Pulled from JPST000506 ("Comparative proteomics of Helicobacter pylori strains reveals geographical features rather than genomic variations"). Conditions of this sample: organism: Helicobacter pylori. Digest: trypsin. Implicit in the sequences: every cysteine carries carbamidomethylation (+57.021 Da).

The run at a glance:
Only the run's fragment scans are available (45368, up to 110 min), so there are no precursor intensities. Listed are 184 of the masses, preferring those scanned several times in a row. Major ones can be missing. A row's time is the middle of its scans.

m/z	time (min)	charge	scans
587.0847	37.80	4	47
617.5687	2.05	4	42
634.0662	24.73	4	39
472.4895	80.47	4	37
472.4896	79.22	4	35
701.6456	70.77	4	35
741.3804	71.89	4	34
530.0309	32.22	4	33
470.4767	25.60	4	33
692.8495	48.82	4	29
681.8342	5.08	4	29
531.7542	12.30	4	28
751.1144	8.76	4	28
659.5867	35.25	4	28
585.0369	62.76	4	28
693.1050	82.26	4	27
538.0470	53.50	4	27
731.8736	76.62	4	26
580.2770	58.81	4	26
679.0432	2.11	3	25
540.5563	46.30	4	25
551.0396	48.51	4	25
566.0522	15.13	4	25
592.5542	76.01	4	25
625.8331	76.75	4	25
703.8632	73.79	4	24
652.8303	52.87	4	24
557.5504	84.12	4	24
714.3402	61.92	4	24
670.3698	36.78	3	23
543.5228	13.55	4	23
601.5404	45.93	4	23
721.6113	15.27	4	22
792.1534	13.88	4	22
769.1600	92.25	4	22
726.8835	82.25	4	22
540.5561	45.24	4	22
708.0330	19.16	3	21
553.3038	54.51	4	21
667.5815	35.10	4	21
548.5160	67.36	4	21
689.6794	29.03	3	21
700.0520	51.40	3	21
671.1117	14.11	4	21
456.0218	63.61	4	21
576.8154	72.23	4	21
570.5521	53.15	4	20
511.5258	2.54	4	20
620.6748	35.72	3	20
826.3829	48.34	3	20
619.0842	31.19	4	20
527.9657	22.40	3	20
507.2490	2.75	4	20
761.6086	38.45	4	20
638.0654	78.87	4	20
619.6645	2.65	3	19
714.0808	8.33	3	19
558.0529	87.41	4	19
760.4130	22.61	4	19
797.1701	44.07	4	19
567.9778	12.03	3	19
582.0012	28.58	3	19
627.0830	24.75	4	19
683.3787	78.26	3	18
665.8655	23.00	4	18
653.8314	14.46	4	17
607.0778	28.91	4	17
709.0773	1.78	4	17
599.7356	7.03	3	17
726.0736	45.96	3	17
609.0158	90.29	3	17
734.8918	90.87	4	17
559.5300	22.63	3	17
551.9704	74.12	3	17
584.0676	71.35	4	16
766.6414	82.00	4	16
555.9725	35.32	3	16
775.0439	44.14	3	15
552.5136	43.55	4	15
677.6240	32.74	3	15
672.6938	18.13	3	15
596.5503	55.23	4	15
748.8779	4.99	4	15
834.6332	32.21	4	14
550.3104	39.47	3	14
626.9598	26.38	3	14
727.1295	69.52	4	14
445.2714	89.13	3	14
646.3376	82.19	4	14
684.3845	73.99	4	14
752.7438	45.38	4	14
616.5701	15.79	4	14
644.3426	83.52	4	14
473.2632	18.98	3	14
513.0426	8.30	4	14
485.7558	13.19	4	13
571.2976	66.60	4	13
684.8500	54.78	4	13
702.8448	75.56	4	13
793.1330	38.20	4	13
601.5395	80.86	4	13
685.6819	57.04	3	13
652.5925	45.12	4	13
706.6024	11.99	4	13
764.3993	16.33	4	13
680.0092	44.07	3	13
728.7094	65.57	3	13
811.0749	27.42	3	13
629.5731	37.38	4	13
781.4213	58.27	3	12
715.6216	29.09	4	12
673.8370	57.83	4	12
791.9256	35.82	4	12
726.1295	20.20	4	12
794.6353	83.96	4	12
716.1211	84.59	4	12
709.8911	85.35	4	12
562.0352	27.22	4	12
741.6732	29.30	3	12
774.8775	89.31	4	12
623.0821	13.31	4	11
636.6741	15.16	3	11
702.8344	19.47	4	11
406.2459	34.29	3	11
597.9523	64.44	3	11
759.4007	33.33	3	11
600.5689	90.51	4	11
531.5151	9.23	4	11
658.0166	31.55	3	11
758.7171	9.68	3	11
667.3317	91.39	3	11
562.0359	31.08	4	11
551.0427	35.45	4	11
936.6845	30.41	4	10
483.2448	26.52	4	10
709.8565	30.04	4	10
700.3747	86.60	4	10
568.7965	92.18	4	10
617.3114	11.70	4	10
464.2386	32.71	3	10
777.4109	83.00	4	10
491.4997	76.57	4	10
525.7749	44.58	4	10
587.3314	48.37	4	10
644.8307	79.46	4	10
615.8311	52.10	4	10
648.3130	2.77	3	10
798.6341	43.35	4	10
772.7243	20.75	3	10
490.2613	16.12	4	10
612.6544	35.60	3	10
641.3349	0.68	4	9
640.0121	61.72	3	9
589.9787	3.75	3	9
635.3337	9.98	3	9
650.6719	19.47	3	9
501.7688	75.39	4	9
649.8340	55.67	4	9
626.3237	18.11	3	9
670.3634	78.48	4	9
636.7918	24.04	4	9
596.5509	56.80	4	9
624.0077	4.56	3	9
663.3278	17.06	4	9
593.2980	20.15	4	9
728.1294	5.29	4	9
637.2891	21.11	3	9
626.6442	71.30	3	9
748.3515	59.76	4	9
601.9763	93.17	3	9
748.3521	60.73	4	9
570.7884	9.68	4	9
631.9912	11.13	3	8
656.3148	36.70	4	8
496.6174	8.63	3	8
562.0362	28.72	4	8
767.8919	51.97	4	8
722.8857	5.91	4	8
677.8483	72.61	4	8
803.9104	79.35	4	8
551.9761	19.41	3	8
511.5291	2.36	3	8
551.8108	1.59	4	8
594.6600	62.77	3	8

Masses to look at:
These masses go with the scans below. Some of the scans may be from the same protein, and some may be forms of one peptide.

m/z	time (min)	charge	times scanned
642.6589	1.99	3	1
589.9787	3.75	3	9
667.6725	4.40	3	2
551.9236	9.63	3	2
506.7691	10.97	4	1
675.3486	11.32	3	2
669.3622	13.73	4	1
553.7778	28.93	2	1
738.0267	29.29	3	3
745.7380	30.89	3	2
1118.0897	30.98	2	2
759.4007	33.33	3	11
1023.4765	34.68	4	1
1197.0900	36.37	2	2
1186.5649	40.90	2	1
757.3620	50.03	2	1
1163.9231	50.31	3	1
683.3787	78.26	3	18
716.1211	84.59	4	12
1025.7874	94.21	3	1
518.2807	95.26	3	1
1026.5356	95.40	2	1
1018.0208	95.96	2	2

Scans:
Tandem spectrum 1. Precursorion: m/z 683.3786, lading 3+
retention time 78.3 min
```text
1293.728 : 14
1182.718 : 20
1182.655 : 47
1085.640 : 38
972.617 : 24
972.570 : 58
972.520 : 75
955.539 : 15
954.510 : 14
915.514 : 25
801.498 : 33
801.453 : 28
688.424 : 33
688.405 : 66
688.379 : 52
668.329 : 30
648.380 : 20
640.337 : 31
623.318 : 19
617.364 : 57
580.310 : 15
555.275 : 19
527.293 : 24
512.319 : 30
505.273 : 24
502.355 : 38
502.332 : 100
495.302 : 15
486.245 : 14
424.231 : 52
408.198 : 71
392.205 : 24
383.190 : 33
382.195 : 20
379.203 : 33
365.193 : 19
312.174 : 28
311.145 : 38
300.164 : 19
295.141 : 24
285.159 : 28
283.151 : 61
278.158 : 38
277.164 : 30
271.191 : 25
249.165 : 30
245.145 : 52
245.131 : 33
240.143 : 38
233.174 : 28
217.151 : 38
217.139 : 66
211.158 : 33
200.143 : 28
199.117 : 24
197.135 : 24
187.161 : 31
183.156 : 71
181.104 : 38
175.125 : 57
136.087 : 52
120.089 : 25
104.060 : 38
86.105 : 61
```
Candidate sequences:
1) MLYFLPTPIGNLADITLR (very high)
Fragment annotation: 175.125 -> y1 | 502.332 -> y4 | 617.364 -> y5 | 688.405 -> y6 | 801.498 -> y7 | 915.514 -> y8 | 972.570 -> y9 | 1085.640 -> y10 | 1182.655 -> y11 | 245.131 -> b2 | 408.198 -> b3 | 555.275 -> b4 | 668.329 -> b5 | 136.087 -> y2-NH3(2+) | 954.510 -> y9-H2O | 955.539 -> y9-NH3 | 217.139 -> a2 | 285.159 -> IGN internal | 424.231 -> LYF internal | 495.302 -> PIGNL internal | 580.310 -> PTPIGN internal

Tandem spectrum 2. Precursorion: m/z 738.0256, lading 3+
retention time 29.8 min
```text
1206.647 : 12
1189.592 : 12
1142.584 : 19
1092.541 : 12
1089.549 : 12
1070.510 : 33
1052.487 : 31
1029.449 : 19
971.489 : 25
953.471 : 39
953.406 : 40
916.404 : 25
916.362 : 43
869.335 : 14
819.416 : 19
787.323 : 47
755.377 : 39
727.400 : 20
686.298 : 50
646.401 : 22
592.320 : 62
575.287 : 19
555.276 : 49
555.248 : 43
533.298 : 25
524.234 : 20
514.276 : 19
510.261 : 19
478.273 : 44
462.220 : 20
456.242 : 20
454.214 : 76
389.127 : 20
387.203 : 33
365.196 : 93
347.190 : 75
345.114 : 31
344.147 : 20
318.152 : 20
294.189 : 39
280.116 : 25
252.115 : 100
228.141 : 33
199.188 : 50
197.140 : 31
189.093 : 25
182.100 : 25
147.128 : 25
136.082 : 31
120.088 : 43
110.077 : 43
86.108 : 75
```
Candidate sequences:
1) HNLINYESVLLETMTCFK (very high)
Fragment annotation: 294.189 -> y2 | 454.214 -> y3 | 555.248 -> y4 | 686.298 -> y5 | 787.323 -> y6 | 916.404 -> y7 | 1029.449 -> y8 | 1142.584 -> y9 | 252.115 -> b2 | 365.196 -> b3 | 478.273 -> b4 | 592.320 -> b5 | 755.377 -> b6 | 971.489 -> b8 | 1070.510 -> b9 | 347.190 -> b3-H2O | 575.287 -> b5-NH3 | 953.471 -> b8-H2O | 1052.487 -> b9-H2O

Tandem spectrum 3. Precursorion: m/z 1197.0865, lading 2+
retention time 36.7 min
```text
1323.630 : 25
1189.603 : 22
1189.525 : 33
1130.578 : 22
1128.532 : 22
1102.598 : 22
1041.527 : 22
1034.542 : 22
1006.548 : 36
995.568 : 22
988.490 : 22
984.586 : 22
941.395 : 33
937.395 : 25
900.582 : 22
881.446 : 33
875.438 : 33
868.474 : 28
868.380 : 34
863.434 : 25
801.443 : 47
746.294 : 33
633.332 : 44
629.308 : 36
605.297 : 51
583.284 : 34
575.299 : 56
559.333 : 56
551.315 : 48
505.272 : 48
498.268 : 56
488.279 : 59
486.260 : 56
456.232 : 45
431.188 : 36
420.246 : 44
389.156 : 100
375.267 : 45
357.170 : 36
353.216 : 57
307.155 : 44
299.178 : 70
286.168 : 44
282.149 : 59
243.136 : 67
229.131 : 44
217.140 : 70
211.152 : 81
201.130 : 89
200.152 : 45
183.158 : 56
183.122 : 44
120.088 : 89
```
Candidate sequences:
1) FPIFQGGMGVGISWDELAGNVAK (high)
Fragment annotation: 488.279 -> y5 | 559.333 -> y6 | 801.443 -> y8 | 1189.603 -> y11 | 505.272 -> b4 | 633.332 -> b5 | 1034.542 -> b10 | 201.130 -> y2-NH3 | 217.140 -> a2

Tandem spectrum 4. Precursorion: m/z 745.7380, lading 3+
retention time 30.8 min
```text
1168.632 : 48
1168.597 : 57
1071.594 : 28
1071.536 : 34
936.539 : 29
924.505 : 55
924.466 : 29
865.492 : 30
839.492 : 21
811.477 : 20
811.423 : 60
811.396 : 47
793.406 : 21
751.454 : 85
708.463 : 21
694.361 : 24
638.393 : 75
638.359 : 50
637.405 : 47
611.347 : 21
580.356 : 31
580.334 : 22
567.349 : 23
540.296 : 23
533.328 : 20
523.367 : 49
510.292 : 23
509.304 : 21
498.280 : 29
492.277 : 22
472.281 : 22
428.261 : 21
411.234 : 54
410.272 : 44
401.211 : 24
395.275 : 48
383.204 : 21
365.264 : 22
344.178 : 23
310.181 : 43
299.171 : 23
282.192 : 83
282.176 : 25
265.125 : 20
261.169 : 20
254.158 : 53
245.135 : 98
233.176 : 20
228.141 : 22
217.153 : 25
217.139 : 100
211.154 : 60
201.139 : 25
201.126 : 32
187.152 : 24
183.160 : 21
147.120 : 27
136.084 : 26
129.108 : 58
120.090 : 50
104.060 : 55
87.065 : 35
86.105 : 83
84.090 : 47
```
Candidate sequences:
1) DIKPLALNAMPFLGTLETYK (very high)
Fragment annotation: 310.181 -> y2 | 411.234 -> y3 | 811.423 -> y7 | 924.505 -> y8 | 1071.594 -> y9 | 1168.632 -> y10 | 567.349 -> b5 | 638.393 -> b6 | 751.454 -> b7 | 865.492 -> b8 | 936.539 -> b9 | 793.406 -> y7-H2O | 839.492 -> b16-H2O(2+) | 201.126 -> a2 | 299.171 -> ALN internal | 344.178 -> TLE internal | 401.211 -> GTLE internal | 410.272 -> KPLA internal | 509.304 -> PLALN internal | 580.356 -> PLALNA internal

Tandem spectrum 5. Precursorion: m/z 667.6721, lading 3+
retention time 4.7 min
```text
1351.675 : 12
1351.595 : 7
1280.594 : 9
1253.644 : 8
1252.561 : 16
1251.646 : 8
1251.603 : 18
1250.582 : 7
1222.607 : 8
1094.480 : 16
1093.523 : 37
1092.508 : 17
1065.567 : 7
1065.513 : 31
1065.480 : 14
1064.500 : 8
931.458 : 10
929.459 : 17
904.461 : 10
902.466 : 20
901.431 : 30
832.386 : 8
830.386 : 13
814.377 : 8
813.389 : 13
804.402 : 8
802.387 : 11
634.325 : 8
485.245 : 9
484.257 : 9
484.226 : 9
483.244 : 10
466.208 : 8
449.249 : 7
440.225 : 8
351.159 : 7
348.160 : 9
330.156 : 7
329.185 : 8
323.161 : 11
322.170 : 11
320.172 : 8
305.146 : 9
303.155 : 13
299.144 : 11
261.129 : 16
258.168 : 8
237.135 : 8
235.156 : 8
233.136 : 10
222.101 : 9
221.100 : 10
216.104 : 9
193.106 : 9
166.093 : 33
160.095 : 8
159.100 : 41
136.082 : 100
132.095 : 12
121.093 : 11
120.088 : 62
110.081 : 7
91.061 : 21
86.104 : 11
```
Candidate sequences:
1) NSTLSQIIEMIHNAQSSK (low)
Fragment annotation: 449.249 -> y4 | 634.325 -> y6 | 303.155 -> y3-H2O | 485.245 -> b5-H2O | 832.386 -> b15-NH3(2+)

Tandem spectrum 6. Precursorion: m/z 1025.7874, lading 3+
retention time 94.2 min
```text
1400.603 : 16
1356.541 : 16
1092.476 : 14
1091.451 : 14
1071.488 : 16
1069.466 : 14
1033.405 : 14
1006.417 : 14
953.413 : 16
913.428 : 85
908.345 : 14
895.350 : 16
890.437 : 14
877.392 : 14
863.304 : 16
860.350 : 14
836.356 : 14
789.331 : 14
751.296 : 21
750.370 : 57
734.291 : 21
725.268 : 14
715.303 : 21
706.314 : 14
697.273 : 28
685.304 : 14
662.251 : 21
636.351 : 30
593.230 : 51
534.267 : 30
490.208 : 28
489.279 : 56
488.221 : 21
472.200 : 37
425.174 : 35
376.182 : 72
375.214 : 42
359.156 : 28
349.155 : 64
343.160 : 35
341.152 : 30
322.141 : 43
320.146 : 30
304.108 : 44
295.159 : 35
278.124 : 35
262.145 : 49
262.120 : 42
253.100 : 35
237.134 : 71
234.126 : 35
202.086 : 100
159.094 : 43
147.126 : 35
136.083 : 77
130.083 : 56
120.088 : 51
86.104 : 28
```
Candidate sequences:
1) SNFFNSASDVWTYGVGMDALYNFINDK (high)
Fragment annotation: 262.145 -> y2 | 376.182 -> y3 | 489.279 -> y4 | 636.351 -> y5 | 750.370 -> y6 | 913.428 -> y7 | 1400.603 -> y12 | 202.086 -> b2 | 349.155 -> b3 | 697.273 -> b6 | 1069.466 -> b10 | 1356.541 -> b12 | 130.083 -> y1-NH3 | 359.156 -> y3-NH3 | 593.230 -> b5-NH3 | 751.296 -> b7-NH3 | 234.126 -> NF-CO internal | 262.120 -> NF internal | 322.141 -> TYG internal | 343.160 -> IND internal | 488.221 -> SDVW internal | 159.094 -> imm(W)

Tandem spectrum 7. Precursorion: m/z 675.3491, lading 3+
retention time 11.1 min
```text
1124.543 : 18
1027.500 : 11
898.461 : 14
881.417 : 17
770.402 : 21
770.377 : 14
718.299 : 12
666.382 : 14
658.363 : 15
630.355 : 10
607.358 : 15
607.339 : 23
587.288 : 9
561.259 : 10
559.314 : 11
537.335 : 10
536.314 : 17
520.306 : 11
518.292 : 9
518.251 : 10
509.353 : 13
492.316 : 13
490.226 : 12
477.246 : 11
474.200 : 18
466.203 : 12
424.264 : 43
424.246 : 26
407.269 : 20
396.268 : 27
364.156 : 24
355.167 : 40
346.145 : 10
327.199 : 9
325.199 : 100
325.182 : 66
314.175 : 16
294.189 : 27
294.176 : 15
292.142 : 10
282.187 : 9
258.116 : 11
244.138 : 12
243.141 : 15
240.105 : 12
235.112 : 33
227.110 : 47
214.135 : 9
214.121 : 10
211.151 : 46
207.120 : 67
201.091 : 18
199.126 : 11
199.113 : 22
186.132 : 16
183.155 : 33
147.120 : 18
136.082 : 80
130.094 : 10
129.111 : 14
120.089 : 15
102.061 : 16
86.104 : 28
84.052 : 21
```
Candidate sequences:
1) AYPLNVLEPEQYAELFK (very high)
Fragment annotation: 294.176 -> y2 | 407.269 -> y3 | 536.314 -> y4 | 607.339 -> y5 | 770.402 -> y6 | 898.461 -> y7 | 1027.500 -> y8 | 1124.543 -> y9 | 235.112 -> b2 | 658.363 -> b6 | 518.292 -> y4-H2O | 881.417 -> y7-NH3 | 207.120 -> a2 | 630.355 -> a6 | 325.182 -> PLN internal | 327.199 -> LNV internal | 424.246 -> PLNV internal | 537.335 -> PLNVL internal | 666.382 -> PLNVLE internal | 718.299 -> PEQYAE internal

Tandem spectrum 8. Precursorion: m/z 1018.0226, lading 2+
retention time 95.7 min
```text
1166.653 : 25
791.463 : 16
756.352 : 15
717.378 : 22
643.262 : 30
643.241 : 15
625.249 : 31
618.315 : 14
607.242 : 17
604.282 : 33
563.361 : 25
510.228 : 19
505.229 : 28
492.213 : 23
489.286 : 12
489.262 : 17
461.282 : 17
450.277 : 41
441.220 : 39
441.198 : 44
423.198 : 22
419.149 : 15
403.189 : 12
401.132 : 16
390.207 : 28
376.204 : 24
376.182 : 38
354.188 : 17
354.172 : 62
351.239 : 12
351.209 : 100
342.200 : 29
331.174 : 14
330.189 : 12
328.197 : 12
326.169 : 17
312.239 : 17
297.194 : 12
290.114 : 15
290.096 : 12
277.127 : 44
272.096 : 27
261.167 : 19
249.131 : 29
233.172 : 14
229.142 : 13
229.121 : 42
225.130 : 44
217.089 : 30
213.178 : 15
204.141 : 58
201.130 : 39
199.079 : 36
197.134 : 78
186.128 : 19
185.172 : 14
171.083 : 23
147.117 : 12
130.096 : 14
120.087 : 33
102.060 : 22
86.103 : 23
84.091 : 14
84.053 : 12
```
Candidate sequences:
1) [Gln->pyro-Glu]-QLESSDLLDLFEVLVFGK (very high)
Fragment annotation: 147.117 -> y1 | 204.141 -> y2 | 351.209 -> y3 | 450.277 -> y4 | 563.361 -> y5 | 791.463 -> y7 | 1166.653 -> y10 | 225.130 -> b2 | 354.172 -> b3 | 441.198 -> b4 | 643.262 -> b6 | 756.352 -> b7 | 186.128 -> y2-H2O | 423.198 -> b4-H2O | 510.228 -> b5-H2O | 625.249 -> b6-H2O | 197.134 -> a2 | 326.169 -> a3 | 390.207 -> LFE internal | 403.189 -> SSDL internal | 419.149 -> ESSD internal | 505.229 -> DLFE internal

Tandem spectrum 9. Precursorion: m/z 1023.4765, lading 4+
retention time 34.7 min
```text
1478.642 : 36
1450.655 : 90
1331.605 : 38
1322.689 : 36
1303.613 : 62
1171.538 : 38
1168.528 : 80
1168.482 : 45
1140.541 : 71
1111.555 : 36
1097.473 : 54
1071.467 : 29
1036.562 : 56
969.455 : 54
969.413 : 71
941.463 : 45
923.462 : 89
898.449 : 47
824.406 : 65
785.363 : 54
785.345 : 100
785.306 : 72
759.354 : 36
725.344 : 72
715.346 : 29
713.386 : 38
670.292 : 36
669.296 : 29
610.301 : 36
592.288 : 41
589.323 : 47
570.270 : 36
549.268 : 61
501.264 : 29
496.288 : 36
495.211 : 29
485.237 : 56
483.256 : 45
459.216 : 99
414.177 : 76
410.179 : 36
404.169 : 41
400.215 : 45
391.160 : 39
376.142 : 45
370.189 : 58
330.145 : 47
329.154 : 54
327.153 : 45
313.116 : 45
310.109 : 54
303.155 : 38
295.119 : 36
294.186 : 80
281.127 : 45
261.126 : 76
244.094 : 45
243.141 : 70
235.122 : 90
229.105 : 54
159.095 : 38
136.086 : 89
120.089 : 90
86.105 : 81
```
Candidate sequences:
1) RMGNPNDLAGAAYFLCDETQSGWLTGQTIVVDGGTTFK (high)
Fragment annotation: 294.186 -> y2 | 496.288 -> y4 | 610.301 -> y6 | 725.344 -> y7 | 824.406 -> y8 | 923.462 -> y9 | 1036.562 -> y10 | 1322.689 -> y13 | 459.216 -> b4 | 670.292 -> b6 | 785.345 -> b7 | 898.449 -> b8 | 969.455 -> b9 | 485.237 -> b9(2+) | 1097.473 -> b11 | 549.268 -> b11(2+) | 1168.528 -> b12 | 1331.605 -> b13 | 1478.642 -> b14 | 592.288 -> y6-H2O | 327.153 -> b3-H2O | 941.463 -> a9 | 1140.541 -> a12 | 1303.613 -> a13 | 400.215 -> LTGQ internal

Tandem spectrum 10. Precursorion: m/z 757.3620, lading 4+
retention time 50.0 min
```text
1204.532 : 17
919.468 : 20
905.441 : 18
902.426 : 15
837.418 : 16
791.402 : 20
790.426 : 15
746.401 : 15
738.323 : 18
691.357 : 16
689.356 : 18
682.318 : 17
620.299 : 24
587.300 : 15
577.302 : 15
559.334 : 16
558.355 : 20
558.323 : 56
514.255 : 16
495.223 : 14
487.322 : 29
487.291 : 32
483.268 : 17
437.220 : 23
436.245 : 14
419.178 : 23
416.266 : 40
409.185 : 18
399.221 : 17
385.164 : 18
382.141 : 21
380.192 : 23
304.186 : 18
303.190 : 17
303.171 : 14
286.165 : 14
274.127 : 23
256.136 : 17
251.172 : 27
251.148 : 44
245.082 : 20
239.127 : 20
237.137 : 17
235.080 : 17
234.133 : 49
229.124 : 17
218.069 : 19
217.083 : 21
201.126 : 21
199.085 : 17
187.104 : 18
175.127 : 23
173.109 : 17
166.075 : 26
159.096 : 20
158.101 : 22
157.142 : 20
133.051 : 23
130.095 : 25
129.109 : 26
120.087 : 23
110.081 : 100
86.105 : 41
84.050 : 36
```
Candidate sequences: unassigned

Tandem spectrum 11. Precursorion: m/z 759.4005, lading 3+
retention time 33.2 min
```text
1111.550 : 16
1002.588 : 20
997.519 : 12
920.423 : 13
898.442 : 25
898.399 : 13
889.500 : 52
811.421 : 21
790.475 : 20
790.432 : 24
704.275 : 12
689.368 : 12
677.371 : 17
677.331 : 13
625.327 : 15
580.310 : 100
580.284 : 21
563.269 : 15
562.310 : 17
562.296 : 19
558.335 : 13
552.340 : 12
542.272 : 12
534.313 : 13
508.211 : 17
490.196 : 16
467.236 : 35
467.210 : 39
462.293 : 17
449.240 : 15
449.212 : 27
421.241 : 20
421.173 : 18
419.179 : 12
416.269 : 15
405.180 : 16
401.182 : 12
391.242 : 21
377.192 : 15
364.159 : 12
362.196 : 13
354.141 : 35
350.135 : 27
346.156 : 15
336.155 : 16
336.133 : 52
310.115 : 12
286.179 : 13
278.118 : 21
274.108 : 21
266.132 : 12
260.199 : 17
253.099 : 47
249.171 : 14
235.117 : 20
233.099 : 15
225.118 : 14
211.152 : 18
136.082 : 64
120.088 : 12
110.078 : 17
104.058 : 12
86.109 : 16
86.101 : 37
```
Candidate sequences:
1) DHTLLPLVLYNVSGEYAMLK (very high)
Fragment annotation: 260.199 -> y2 | 391.242 -> y3 | 462.293 -> y4 | 625.327 -> y5 | 811.421 -> y7 | 898.442 -> y8 | 997.519 -> y9 | 1111.550 -> y10 | 253.099 -> b2 | 354.141 -> b3 | 467.236 -> b4 | 580.310 -> b5 | 677.371 -> b6 | 790.432 -> b7 | 889.500 -> b8 | 1002.588 -> b9 | 336.133 -> b3-H2O | 449.212 -> b4-H2O | 225.118 -> b4-H2O(2+) | 562.296 -> b5-H2O | 274.108 -> SGE internal | 278.118 -> YN internal | 350.135 -> GEY internal | 364.159 -> EYA internal | 421.173 -> GEYA internal

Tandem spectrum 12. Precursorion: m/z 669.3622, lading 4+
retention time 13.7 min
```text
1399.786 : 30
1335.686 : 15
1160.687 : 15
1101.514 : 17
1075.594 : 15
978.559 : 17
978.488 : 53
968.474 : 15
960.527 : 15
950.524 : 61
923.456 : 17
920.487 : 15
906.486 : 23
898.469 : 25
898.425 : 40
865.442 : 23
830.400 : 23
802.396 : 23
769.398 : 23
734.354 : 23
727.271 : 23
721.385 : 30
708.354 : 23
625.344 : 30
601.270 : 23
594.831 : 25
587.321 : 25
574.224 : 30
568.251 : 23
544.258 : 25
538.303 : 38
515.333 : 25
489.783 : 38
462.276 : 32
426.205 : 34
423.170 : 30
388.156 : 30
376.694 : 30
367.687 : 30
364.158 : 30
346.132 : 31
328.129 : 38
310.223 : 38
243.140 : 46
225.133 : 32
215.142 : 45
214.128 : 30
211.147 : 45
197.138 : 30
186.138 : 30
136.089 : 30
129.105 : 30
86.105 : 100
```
Against scan 11, this peptide measures about 398.24 Da heavier. Recurring here: scan 11's y8. Moved by the same mass: that scan's b5 to 978.559 (b8 here), b6 to 1075.594 (b9 here).
Candidate sequences:
1) EIRDHTLLPLVLYNVSGEYAMLK (high)
Fragment annotation: 462.276 -> y4 | 625.344 -> y5 | 898.425 -> y8 | 243.140 -> b2 | 376.694 -> b6(2+) | 865.442 -> b7 | 978.559 -> b8 | 489.783 -> b8(2+) | 1075.594 -> b9 | 538.303 -> b9(2+) | 594.831 -> b10(2+) | 129.105 -> y1-H2O | 225.133 -> b2-H2O | 734.354 -> b6-H2O | 367.687 -> b6-H2O(2+) | 960.527 -> b8-H2O | 215.142 -> a2 | 364.158 -> EYA internal

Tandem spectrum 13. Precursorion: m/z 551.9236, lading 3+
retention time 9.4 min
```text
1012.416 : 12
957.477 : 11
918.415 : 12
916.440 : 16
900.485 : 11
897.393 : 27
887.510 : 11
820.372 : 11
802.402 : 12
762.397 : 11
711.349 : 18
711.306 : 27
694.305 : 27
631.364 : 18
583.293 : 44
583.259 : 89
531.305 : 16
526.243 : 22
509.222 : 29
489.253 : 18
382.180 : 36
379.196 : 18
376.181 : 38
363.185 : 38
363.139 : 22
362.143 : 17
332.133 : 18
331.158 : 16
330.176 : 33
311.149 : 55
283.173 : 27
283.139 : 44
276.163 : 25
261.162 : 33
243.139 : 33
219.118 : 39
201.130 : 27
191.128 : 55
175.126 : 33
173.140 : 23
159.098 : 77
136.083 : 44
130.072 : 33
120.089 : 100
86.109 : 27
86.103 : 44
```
Candidate sequences:
1) YFAFLDWQGYGMR (very high)
Fragment annotation: 363.185 -> y3 | 526.243 -> y4 | 583.259 -> y5 | 711.306 -> y6 | 897.393 -> y7 | 1012.416 -> y8 | 311.149 -> b2 | 382.180 -> b3 | 509.222 -> y4-NH3 | 694.305 -> y6-NH3 | 283.139 -> a2 | 376.181 -> FLD internal

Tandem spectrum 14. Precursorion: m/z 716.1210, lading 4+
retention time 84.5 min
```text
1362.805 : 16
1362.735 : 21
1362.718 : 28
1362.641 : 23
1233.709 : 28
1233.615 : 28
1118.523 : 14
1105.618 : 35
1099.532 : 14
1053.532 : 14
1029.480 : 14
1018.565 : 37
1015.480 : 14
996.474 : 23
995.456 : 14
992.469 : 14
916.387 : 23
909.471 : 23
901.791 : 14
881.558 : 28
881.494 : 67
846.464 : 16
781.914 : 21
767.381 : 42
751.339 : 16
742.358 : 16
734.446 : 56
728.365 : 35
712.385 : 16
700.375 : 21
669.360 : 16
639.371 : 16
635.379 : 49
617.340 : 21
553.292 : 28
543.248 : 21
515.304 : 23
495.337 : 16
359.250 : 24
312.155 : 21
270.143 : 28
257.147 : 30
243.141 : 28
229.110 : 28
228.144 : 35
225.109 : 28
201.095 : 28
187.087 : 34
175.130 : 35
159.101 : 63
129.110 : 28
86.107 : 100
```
Candidate sequences:
1) EDLKPMAWGAISSLEGASHFVIYLAR (low)
2) EDLKPMAWGALSSLEGASHFVIYLAR (low)
Leucine and isoleucine cannot be told apart here.
Fragment annotation (top candidate): 359.250 -> y3 | 635.379 -> y5 | 734.446 -> y6 | 881.494 -> y7 | 1018.565 -> y8 | 1105.618 -> y9 | 553.292 -> y9(2+) | 1233.709 -> y11 | 617.340 -> y11(2+) | 1362.718 -> y12 | 781.914 -> y14(2+) | 1099.532 -> b10 | 228.144 -> y2-H2O | 767.381 -> b7-H2O | 129.110 -> imm(R)

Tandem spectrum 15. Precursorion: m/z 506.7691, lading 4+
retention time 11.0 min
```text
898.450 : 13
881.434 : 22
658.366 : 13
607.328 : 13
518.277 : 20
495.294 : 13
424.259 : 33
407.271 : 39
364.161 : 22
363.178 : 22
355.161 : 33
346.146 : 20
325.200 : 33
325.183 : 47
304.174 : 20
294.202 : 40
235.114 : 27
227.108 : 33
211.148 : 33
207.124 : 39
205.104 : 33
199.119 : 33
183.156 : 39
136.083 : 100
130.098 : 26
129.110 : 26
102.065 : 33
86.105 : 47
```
Same neutral mass as scan 7, at another charge and at about the same time. The peaks in common include that scan's b2, b6, y3, y5 and y7.
Candidate sequences:
1) AYPLNVLEPEQYAELFK (high)
Fragment annotation: 407.271 -> y3 | 607.328 -> y5 | 304.174 -> y5(2+) | 898.450 -> y7 | 235.114 -> b2 | 658.366 -> b6 | 518.277 -> y4-H2O | 881.434 -> y7-NH3

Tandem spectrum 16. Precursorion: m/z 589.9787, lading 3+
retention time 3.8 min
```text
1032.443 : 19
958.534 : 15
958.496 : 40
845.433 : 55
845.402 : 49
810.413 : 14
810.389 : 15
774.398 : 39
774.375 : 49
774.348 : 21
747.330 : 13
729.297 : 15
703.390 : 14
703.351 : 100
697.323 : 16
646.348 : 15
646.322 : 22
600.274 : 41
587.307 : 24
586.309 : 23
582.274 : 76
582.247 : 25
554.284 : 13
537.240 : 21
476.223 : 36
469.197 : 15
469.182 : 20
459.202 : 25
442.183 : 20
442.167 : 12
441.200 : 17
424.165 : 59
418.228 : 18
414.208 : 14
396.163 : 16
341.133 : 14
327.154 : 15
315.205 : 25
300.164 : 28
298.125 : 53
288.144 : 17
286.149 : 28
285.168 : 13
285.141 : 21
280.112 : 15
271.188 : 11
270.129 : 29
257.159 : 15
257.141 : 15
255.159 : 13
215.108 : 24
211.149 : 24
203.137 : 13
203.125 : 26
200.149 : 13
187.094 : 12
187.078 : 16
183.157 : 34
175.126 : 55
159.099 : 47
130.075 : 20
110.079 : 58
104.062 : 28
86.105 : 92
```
Candidate sequences:
1) EWGNIPIIAAGGIWDR (very high)
Fragment annotation: 175.126 -> y1 | 476.223 -> y3 | 646.322 -> y5 | 703.351 -> y6 | 774.398 -> y7 | 845.433 -> y8 | 958.496 -> y9 | 600.274 -> b5 | 697.323 -> b6 | 810.413 -> b7 | 459.202 -> y3-NH3 | 286.149 -> y4-H2O(2+) | 414.208 -> y8-H2O(2+) | 298.125 -> b2-H2O | 469.182 -> b4-H2O | 582.274 -> b5-H2O | 288.144 -> a2

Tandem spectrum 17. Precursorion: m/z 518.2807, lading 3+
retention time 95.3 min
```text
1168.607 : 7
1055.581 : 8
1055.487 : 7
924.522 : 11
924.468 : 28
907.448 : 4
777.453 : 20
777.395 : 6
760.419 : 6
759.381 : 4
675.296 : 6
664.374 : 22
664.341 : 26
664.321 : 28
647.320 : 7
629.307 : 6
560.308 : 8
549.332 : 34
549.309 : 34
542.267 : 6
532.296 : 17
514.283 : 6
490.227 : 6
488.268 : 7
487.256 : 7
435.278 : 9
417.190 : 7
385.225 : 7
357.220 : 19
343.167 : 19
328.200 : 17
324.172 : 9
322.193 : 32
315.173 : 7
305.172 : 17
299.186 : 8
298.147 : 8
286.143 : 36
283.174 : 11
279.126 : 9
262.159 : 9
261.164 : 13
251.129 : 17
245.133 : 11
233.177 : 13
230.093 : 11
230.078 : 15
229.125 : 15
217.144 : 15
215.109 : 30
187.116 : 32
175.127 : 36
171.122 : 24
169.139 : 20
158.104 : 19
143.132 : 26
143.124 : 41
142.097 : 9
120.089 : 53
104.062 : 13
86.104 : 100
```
Candidate sequences:
1) GLDVLMFIDNIFR (very high)
Fragment annotation: 322.193 -> y2 | 435.278 -> y3 | 549.309 -> y4 | 664.341 -> y5 | 777.453 -> y6 | 924.468 -> y7 | 1168.607 -> y9 | 286.143 -> b3 | 305.172 -> y2-NH3 | 532.296 -> y4-NH3 | 647.320 -> y5-NH3 | 324.172 -> y5-NH3(2+) | 760.419 -> y6-NH3 | 907.448 -> y7-NH3 | 343.167 -> IDN internal | 490.227 -> FIDN internal

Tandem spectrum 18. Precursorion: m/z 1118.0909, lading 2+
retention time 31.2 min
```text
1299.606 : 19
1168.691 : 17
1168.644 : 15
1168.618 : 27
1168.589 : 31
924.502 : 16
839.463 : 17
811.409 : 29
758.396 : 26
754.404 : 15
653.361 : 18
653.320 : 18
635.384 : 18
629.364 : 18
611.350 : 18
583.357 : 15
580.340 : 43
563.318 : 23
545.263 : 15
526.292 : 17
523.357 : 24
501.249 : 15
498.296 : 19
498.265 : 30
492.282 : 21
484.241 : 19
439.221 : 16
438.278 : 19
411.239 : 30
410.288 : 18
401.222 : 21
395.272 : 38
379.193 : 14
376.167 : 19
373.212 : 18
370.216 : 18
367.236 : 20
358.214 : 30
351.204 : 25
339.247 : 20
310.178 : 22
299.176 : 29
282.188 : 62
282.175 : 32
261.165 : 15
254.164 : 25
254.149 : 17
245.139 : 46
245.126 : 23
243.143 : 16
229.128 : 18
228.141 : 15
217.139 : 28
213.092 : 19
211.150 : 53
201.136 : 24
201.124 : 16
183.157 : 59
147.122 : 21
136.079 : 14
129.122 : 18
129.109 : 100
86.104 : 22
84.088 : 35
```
Same neutral mass as scan 4, in a different charge state and at about the same time. Shared peaks include that scan's y2, y3, y7, y8 and y10.
Candidate sequences:
1) DIKPLALNAMPFLGTLETYK (high)
Fragment annotation: 310.178 -> y2 | 411.239 -> y3 | 653.361 -> y5 | 754.404 -> y6 | 811.409 -> y7 | 924.502 -> y8 | 1168.618 -> y10 | 229.128 -> b2 | 839.463 -> b16-H2O(2+) | 201.124 -> a2 | 136.079 -> imm(Y)

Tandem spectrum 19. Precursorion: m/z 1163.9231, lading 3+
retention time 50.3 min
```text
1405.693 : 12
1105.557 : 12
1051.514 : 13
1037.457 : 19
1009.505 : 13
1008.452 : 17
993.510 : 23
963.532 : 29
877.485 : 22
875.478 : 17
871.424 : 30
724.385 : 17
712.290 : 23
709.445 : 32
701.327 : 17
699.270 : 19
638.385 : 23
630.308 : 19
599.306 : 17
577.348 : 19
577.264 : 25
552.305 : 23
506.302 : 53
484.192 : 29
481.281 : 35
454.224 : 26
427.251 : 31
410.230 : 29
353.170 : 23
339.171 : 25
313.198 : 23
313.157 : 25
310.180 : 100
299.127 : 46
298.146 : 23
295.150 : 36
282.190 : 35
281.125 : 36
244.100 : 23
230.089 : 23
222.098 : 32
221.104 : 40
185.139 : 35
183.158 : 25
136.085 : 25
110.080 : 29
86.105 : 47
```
Candidate sequences:
1) VLPGSAIAVDGEIVEGEGELDESM[Oxidation]LSGEALPVYK (low)
Fragment annotation: 310.180 -> y2 | 506.302 -> y4 | 410.230 -> y7(2+) | 963.532 -> y9 | 638.385 -> b7 | 709.445 -> b8 | 244.100 -> GEG internal | 313.157 -> PGSA internal

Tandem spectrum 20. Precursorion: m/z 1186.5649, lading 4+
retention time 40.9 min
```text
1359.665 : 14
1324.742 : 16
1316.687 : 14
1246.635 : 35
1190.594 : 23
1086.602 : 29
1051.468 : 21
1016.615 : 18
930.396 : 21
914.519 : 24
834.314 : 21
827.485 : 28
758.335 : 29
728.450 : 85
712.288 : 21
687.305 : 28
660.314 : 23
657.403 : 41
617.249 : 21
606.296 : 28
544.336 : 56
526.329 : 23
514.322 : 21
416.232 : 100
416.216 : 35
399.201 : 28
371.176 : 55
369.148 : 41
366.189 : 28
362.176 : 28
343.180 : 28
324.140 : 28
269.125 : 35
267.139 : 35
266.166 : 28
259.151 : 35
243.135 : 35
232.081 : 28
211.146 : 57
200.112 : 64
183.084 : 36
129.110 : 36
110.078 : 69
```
Candidate sequences:
1) EINKLFVELENSNALEFDETNNAYKIIAPICETMQNNEER (low)
2) AQEGACLPSHLPLFALEDFVFDM[Oxidation]HKPSSCPLCASSVAIKPGSR (very low)
Another sequence also explains some of the peaks.
Fragment annotation (top candidate): 712.288 -> y11(2+) | 243.135 -> b2 | 1086.602 -> b9 | 827.485 -> b7-NH3 | 129.110 -> imm(R)

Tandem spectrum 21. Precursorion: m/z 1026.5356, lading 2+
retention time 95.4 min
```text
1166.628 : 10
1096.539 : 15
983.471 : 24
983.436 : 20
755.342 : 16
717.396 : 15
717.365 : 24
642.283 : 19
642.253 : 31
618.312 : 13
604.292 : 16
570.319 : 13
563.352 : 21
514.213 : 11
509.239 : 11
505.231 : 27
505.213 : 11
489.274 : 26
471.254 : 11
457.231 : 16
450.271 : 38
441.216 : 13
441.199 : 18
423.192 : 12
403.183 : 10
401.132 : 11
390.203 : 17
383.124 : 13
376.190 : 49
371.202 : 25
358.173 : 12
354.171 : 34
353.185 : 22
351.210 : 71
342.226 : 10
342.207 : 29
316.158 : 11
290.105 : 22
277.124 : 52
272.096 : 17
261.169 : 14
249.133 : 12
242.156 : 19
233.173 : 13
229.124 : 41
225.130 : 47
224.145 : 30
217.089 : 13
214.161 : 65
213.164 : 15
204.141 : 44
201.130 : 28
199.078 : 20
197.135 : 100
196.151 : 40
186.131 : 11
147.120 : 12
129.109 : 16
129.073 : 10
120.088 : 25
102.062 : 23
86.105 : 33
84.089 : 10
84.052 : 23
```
Compared with scan 8, the neutral mass is about 17.03 Da heavier. The peaks in common include scan 8's y1, y2, y3, y4, y5 and y10. Shifted by that mass: that scan's b2 to 242.156, b3 to 371.202.
Candidate sequences:
1) QLESSDLLDLFEVLVFGK (high)
Fragment annotation: 147.120 -> y1 | 204.141 -> y2 | 351.210 -> y3 | 450.271 -> y4 | 563.352 -> y5 | 1166.628 -> y10 | 242.156 -> b2 | 371.202 -> b3 | 186.131 -> y2-H2O | 224.145 -> b2-H2O | 225.130 -> b2-NH3 | 353.185 -> b3-H2O | 354.171 -> b3-NH3 | 441.199 -> b4-NH3 | 642.283 -> b6-H2O | 755.342 -> b7-H2O | 983.471 -> b9-H2O | 1096.539 -> b10-H2O | 214.161 -> a2 | 272.096 -> SSD-H2O internal | 290.105 -> SSD internal | 316.158 -> SDL internal | 342.207 -> DLL internal | 376.190 -> DLF internal | 457.231 -> DLLD internal | 489.274 -> LDLF internal | 505.231 -> DLFE internal

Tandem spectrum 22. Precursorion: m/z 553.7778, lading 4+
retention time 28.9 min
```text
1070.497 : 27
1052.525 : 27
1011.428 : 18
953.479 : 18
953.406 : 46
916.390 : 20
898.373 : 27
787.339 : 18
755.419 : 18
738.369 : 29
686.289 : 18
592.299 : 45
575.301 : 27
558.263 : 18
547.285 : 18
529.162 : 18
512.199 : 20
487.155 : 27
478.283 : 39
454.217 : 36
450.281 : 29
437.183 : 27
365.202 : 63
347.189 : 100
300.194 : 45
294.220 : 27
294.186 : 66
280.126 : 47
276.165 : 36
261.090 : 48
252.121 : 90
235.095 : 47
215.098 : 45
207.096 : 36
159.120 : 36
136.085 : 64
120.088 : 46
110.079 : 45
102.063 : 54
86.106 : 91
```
The same neutral mass as scan 2, in a different charge state. Recurring here: scan 2's b3, b4, b9, y2, y3, y5, y6 and y7.
Candidate sequences:
1) HNLINYESVLLETMTCFK (very high)
Fragment annotation: 294.186 -> y2 | 454.217 -> y3 | 686.289 -> y5 | 787.339 -> y6 | 916.390 -> y7 | 365.202 -> b3 | 478.283 -> b4 | 592.299 -> b5 | 1070.497 -> b9 | 437.183 -> y3-NH3 | 898.373 -> y7-H2O | 1011.428 -> y8-H2O | 347.189 -> b3-H2O | 575.301 -> b5-NH3 | 738.369 -> b6-NH3 | 953.479 -> b8-H2O | 1052.525 -> b9-H2O | 450.281 -> a4 | 300.194 -> SVL internal

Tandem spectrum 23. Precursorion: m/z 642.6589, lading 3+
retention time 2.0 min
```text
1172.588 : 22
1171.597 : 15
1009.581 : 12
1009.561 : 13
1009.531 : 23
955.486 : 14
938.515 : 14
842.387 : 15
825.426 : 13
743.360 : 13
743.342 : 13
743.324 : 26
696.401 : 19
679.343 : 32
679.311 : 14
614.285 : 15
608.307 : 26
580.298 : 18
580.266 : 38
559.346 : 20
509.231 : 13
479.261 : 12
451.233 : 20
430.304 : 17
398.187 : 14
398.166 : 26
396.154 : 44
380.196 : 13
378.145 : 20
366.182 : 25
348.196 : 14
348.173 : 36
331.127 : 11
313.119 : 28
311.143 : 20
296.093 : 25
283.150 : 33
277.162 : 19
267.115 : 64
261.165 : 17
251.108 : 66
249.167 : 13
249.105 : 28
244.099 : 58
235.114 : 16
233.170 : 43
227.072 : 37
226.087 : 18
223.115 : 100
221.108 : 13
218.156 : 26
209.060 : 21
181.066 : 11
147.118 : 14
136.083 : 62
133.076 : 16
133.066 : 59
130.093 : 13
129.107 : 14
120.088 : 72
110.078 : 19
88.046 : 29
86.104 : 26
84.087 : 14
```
Candidate sequences:
1) DQSYFLYALEHEVIAK (very high)
Fragment annotation: 147.118 -> y1 | 218.156 -> y2 | 430.304 -> y4 | 559.346 -> y5 | 696.401 -> y6 | 825.426 -> y7 | 938.515 -> y8 | 1009.561 -> y9 | 1172.588 -> y10 | 244.099 -> b2 | 331.127 -> b3 | 226.087 -> b2-H2O | 227.072 -> b2-NH3 | 313.119 -> b3-H2O

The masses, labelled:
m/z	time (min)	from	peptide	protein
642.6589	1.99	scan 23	DQSYFLYALEHEVIAK	mnmA
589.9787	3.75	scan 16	EWGNIPIIAAGGIWDR	2-nitropropane dioxygenase (A0A0B2E3F3)
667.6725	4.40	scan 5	NSTLSQIIEMIHNAQSSK (uncertain)	Copper-transporting ATPase (A0A496H7J1), if the peptide is right
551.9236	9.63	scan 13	YFAFLDWQGYGMR	Outer membrane protein (A0A7K1NYL6)
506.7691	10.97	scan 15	AYPLNVLEPEQYAELFK	Enoyl-ACP reductase (A0A1Q4N084)
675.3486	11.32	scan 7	AYPLNVLEPEQYAELFK	Enoyl-ACP reductase (A0A1Q4N084)
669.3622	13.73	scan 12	EIRDHTLLPLVLYNVSGEYAMLK	Delta-aminolevulinic acid dehydratase (A0A496JFW3)
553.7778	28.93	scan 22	HNLINYESVLLETMTCFK	Delta-aminolevulinic acid dehydratase (A0A496JFW3)
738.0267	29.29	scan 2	HNLINYESVLLETMTCFK	Delta-aminolevulinic acid dehydratase (A0A496JFW3)
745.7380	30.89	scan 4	DIKPLALNAMPFLGTLETYK	mnmA
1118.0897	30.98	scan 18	DIKPLALNAMPFLGTLETYK	mnmA
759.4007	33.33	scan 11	DHTLLPLVLYNVSGEYAMLK	Delta-aminolevulinic acid dehydratase (A0A496JFW3)
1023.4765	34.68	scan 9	RMGNPNDLAGAAYFLCDETQSGWLTGQTIVVDGGTTFK	Enoyl-ACP reductase (A0A1Q4N084)
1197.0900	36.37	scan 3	FPIFQGGMGVGISWDELAGNVAK	2-nitropropane dioxygenase (A0A0B2E3F3)
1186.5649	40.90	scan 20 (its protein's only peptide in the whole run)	EINKLFVELENSNALEFDETNNAYKIIAPICETMQNNEER (uncertain)	DEAD/DEAH box helicase (A0AAN1K0K0), if the peptide is right (rests on one peptide)
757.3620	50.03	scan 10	unknown	-
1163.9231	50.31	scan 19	VLPGSAIAVDGEIVEGEGELDESM[Oxidation]LSGEALPVYK (uncertain)	Copper-transporting ATPase (A0A496H7J1), if the peptide is right
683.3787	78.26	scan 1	MLYFLPTPIGNLADITLR	rsmI
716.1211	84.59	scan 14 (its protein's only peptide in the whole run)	EDLKPMAWGAISSLEGASHFVIYLAR (I or L uncertain)	frxA (rests on one peptide)
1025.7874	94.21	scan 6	SNFFNSASDVWTYGVGMDALYNFINDK	a variant or close relative of SabA N-terminal extracellular adhesion domain-containing protein (A0AB73QFC4)
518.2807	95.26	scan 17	GLDVLMFIDNIFR	atpD
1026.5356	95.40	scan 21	QLESSDLLDLFEVLVFGK	HP_1588 (or a close relative)
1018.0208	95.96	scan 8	[Gln->pyro-Glu]-QLESSDLLDLFEVLVFGK	HP_1588 (or a close relative)

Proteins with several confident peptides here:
- Scans 2, 11, 12 and 22: 3 peptides of Delta-aminolevulinic acid dehydratase (DD776_01240, A0A496JFW3). These scans cover residues 257-279 and 284-301 of its 323 residues.
- Scans 3 and 16: 2 peptides of 2-nitropropane dioxygenase (C2842_03950, A0A0B2E3F3). These scans cover residues 17-39 and 210-225 of its 363 residues.
- Scans 4, 18 and 23: 2 peptides of tRNA-specific 2-thiouridylase MnmA (mnmA, Q9ZJQ0). These scans cover residues 139-154 and 166-185 of its 342 residues.
- Scans 7, 9 and 15: 2 peptides of Enoyl-ACP reductase (F7218_01660, A0A1Q4N084). These scans cover residues 64-80 and 225-262 of its 262 residues.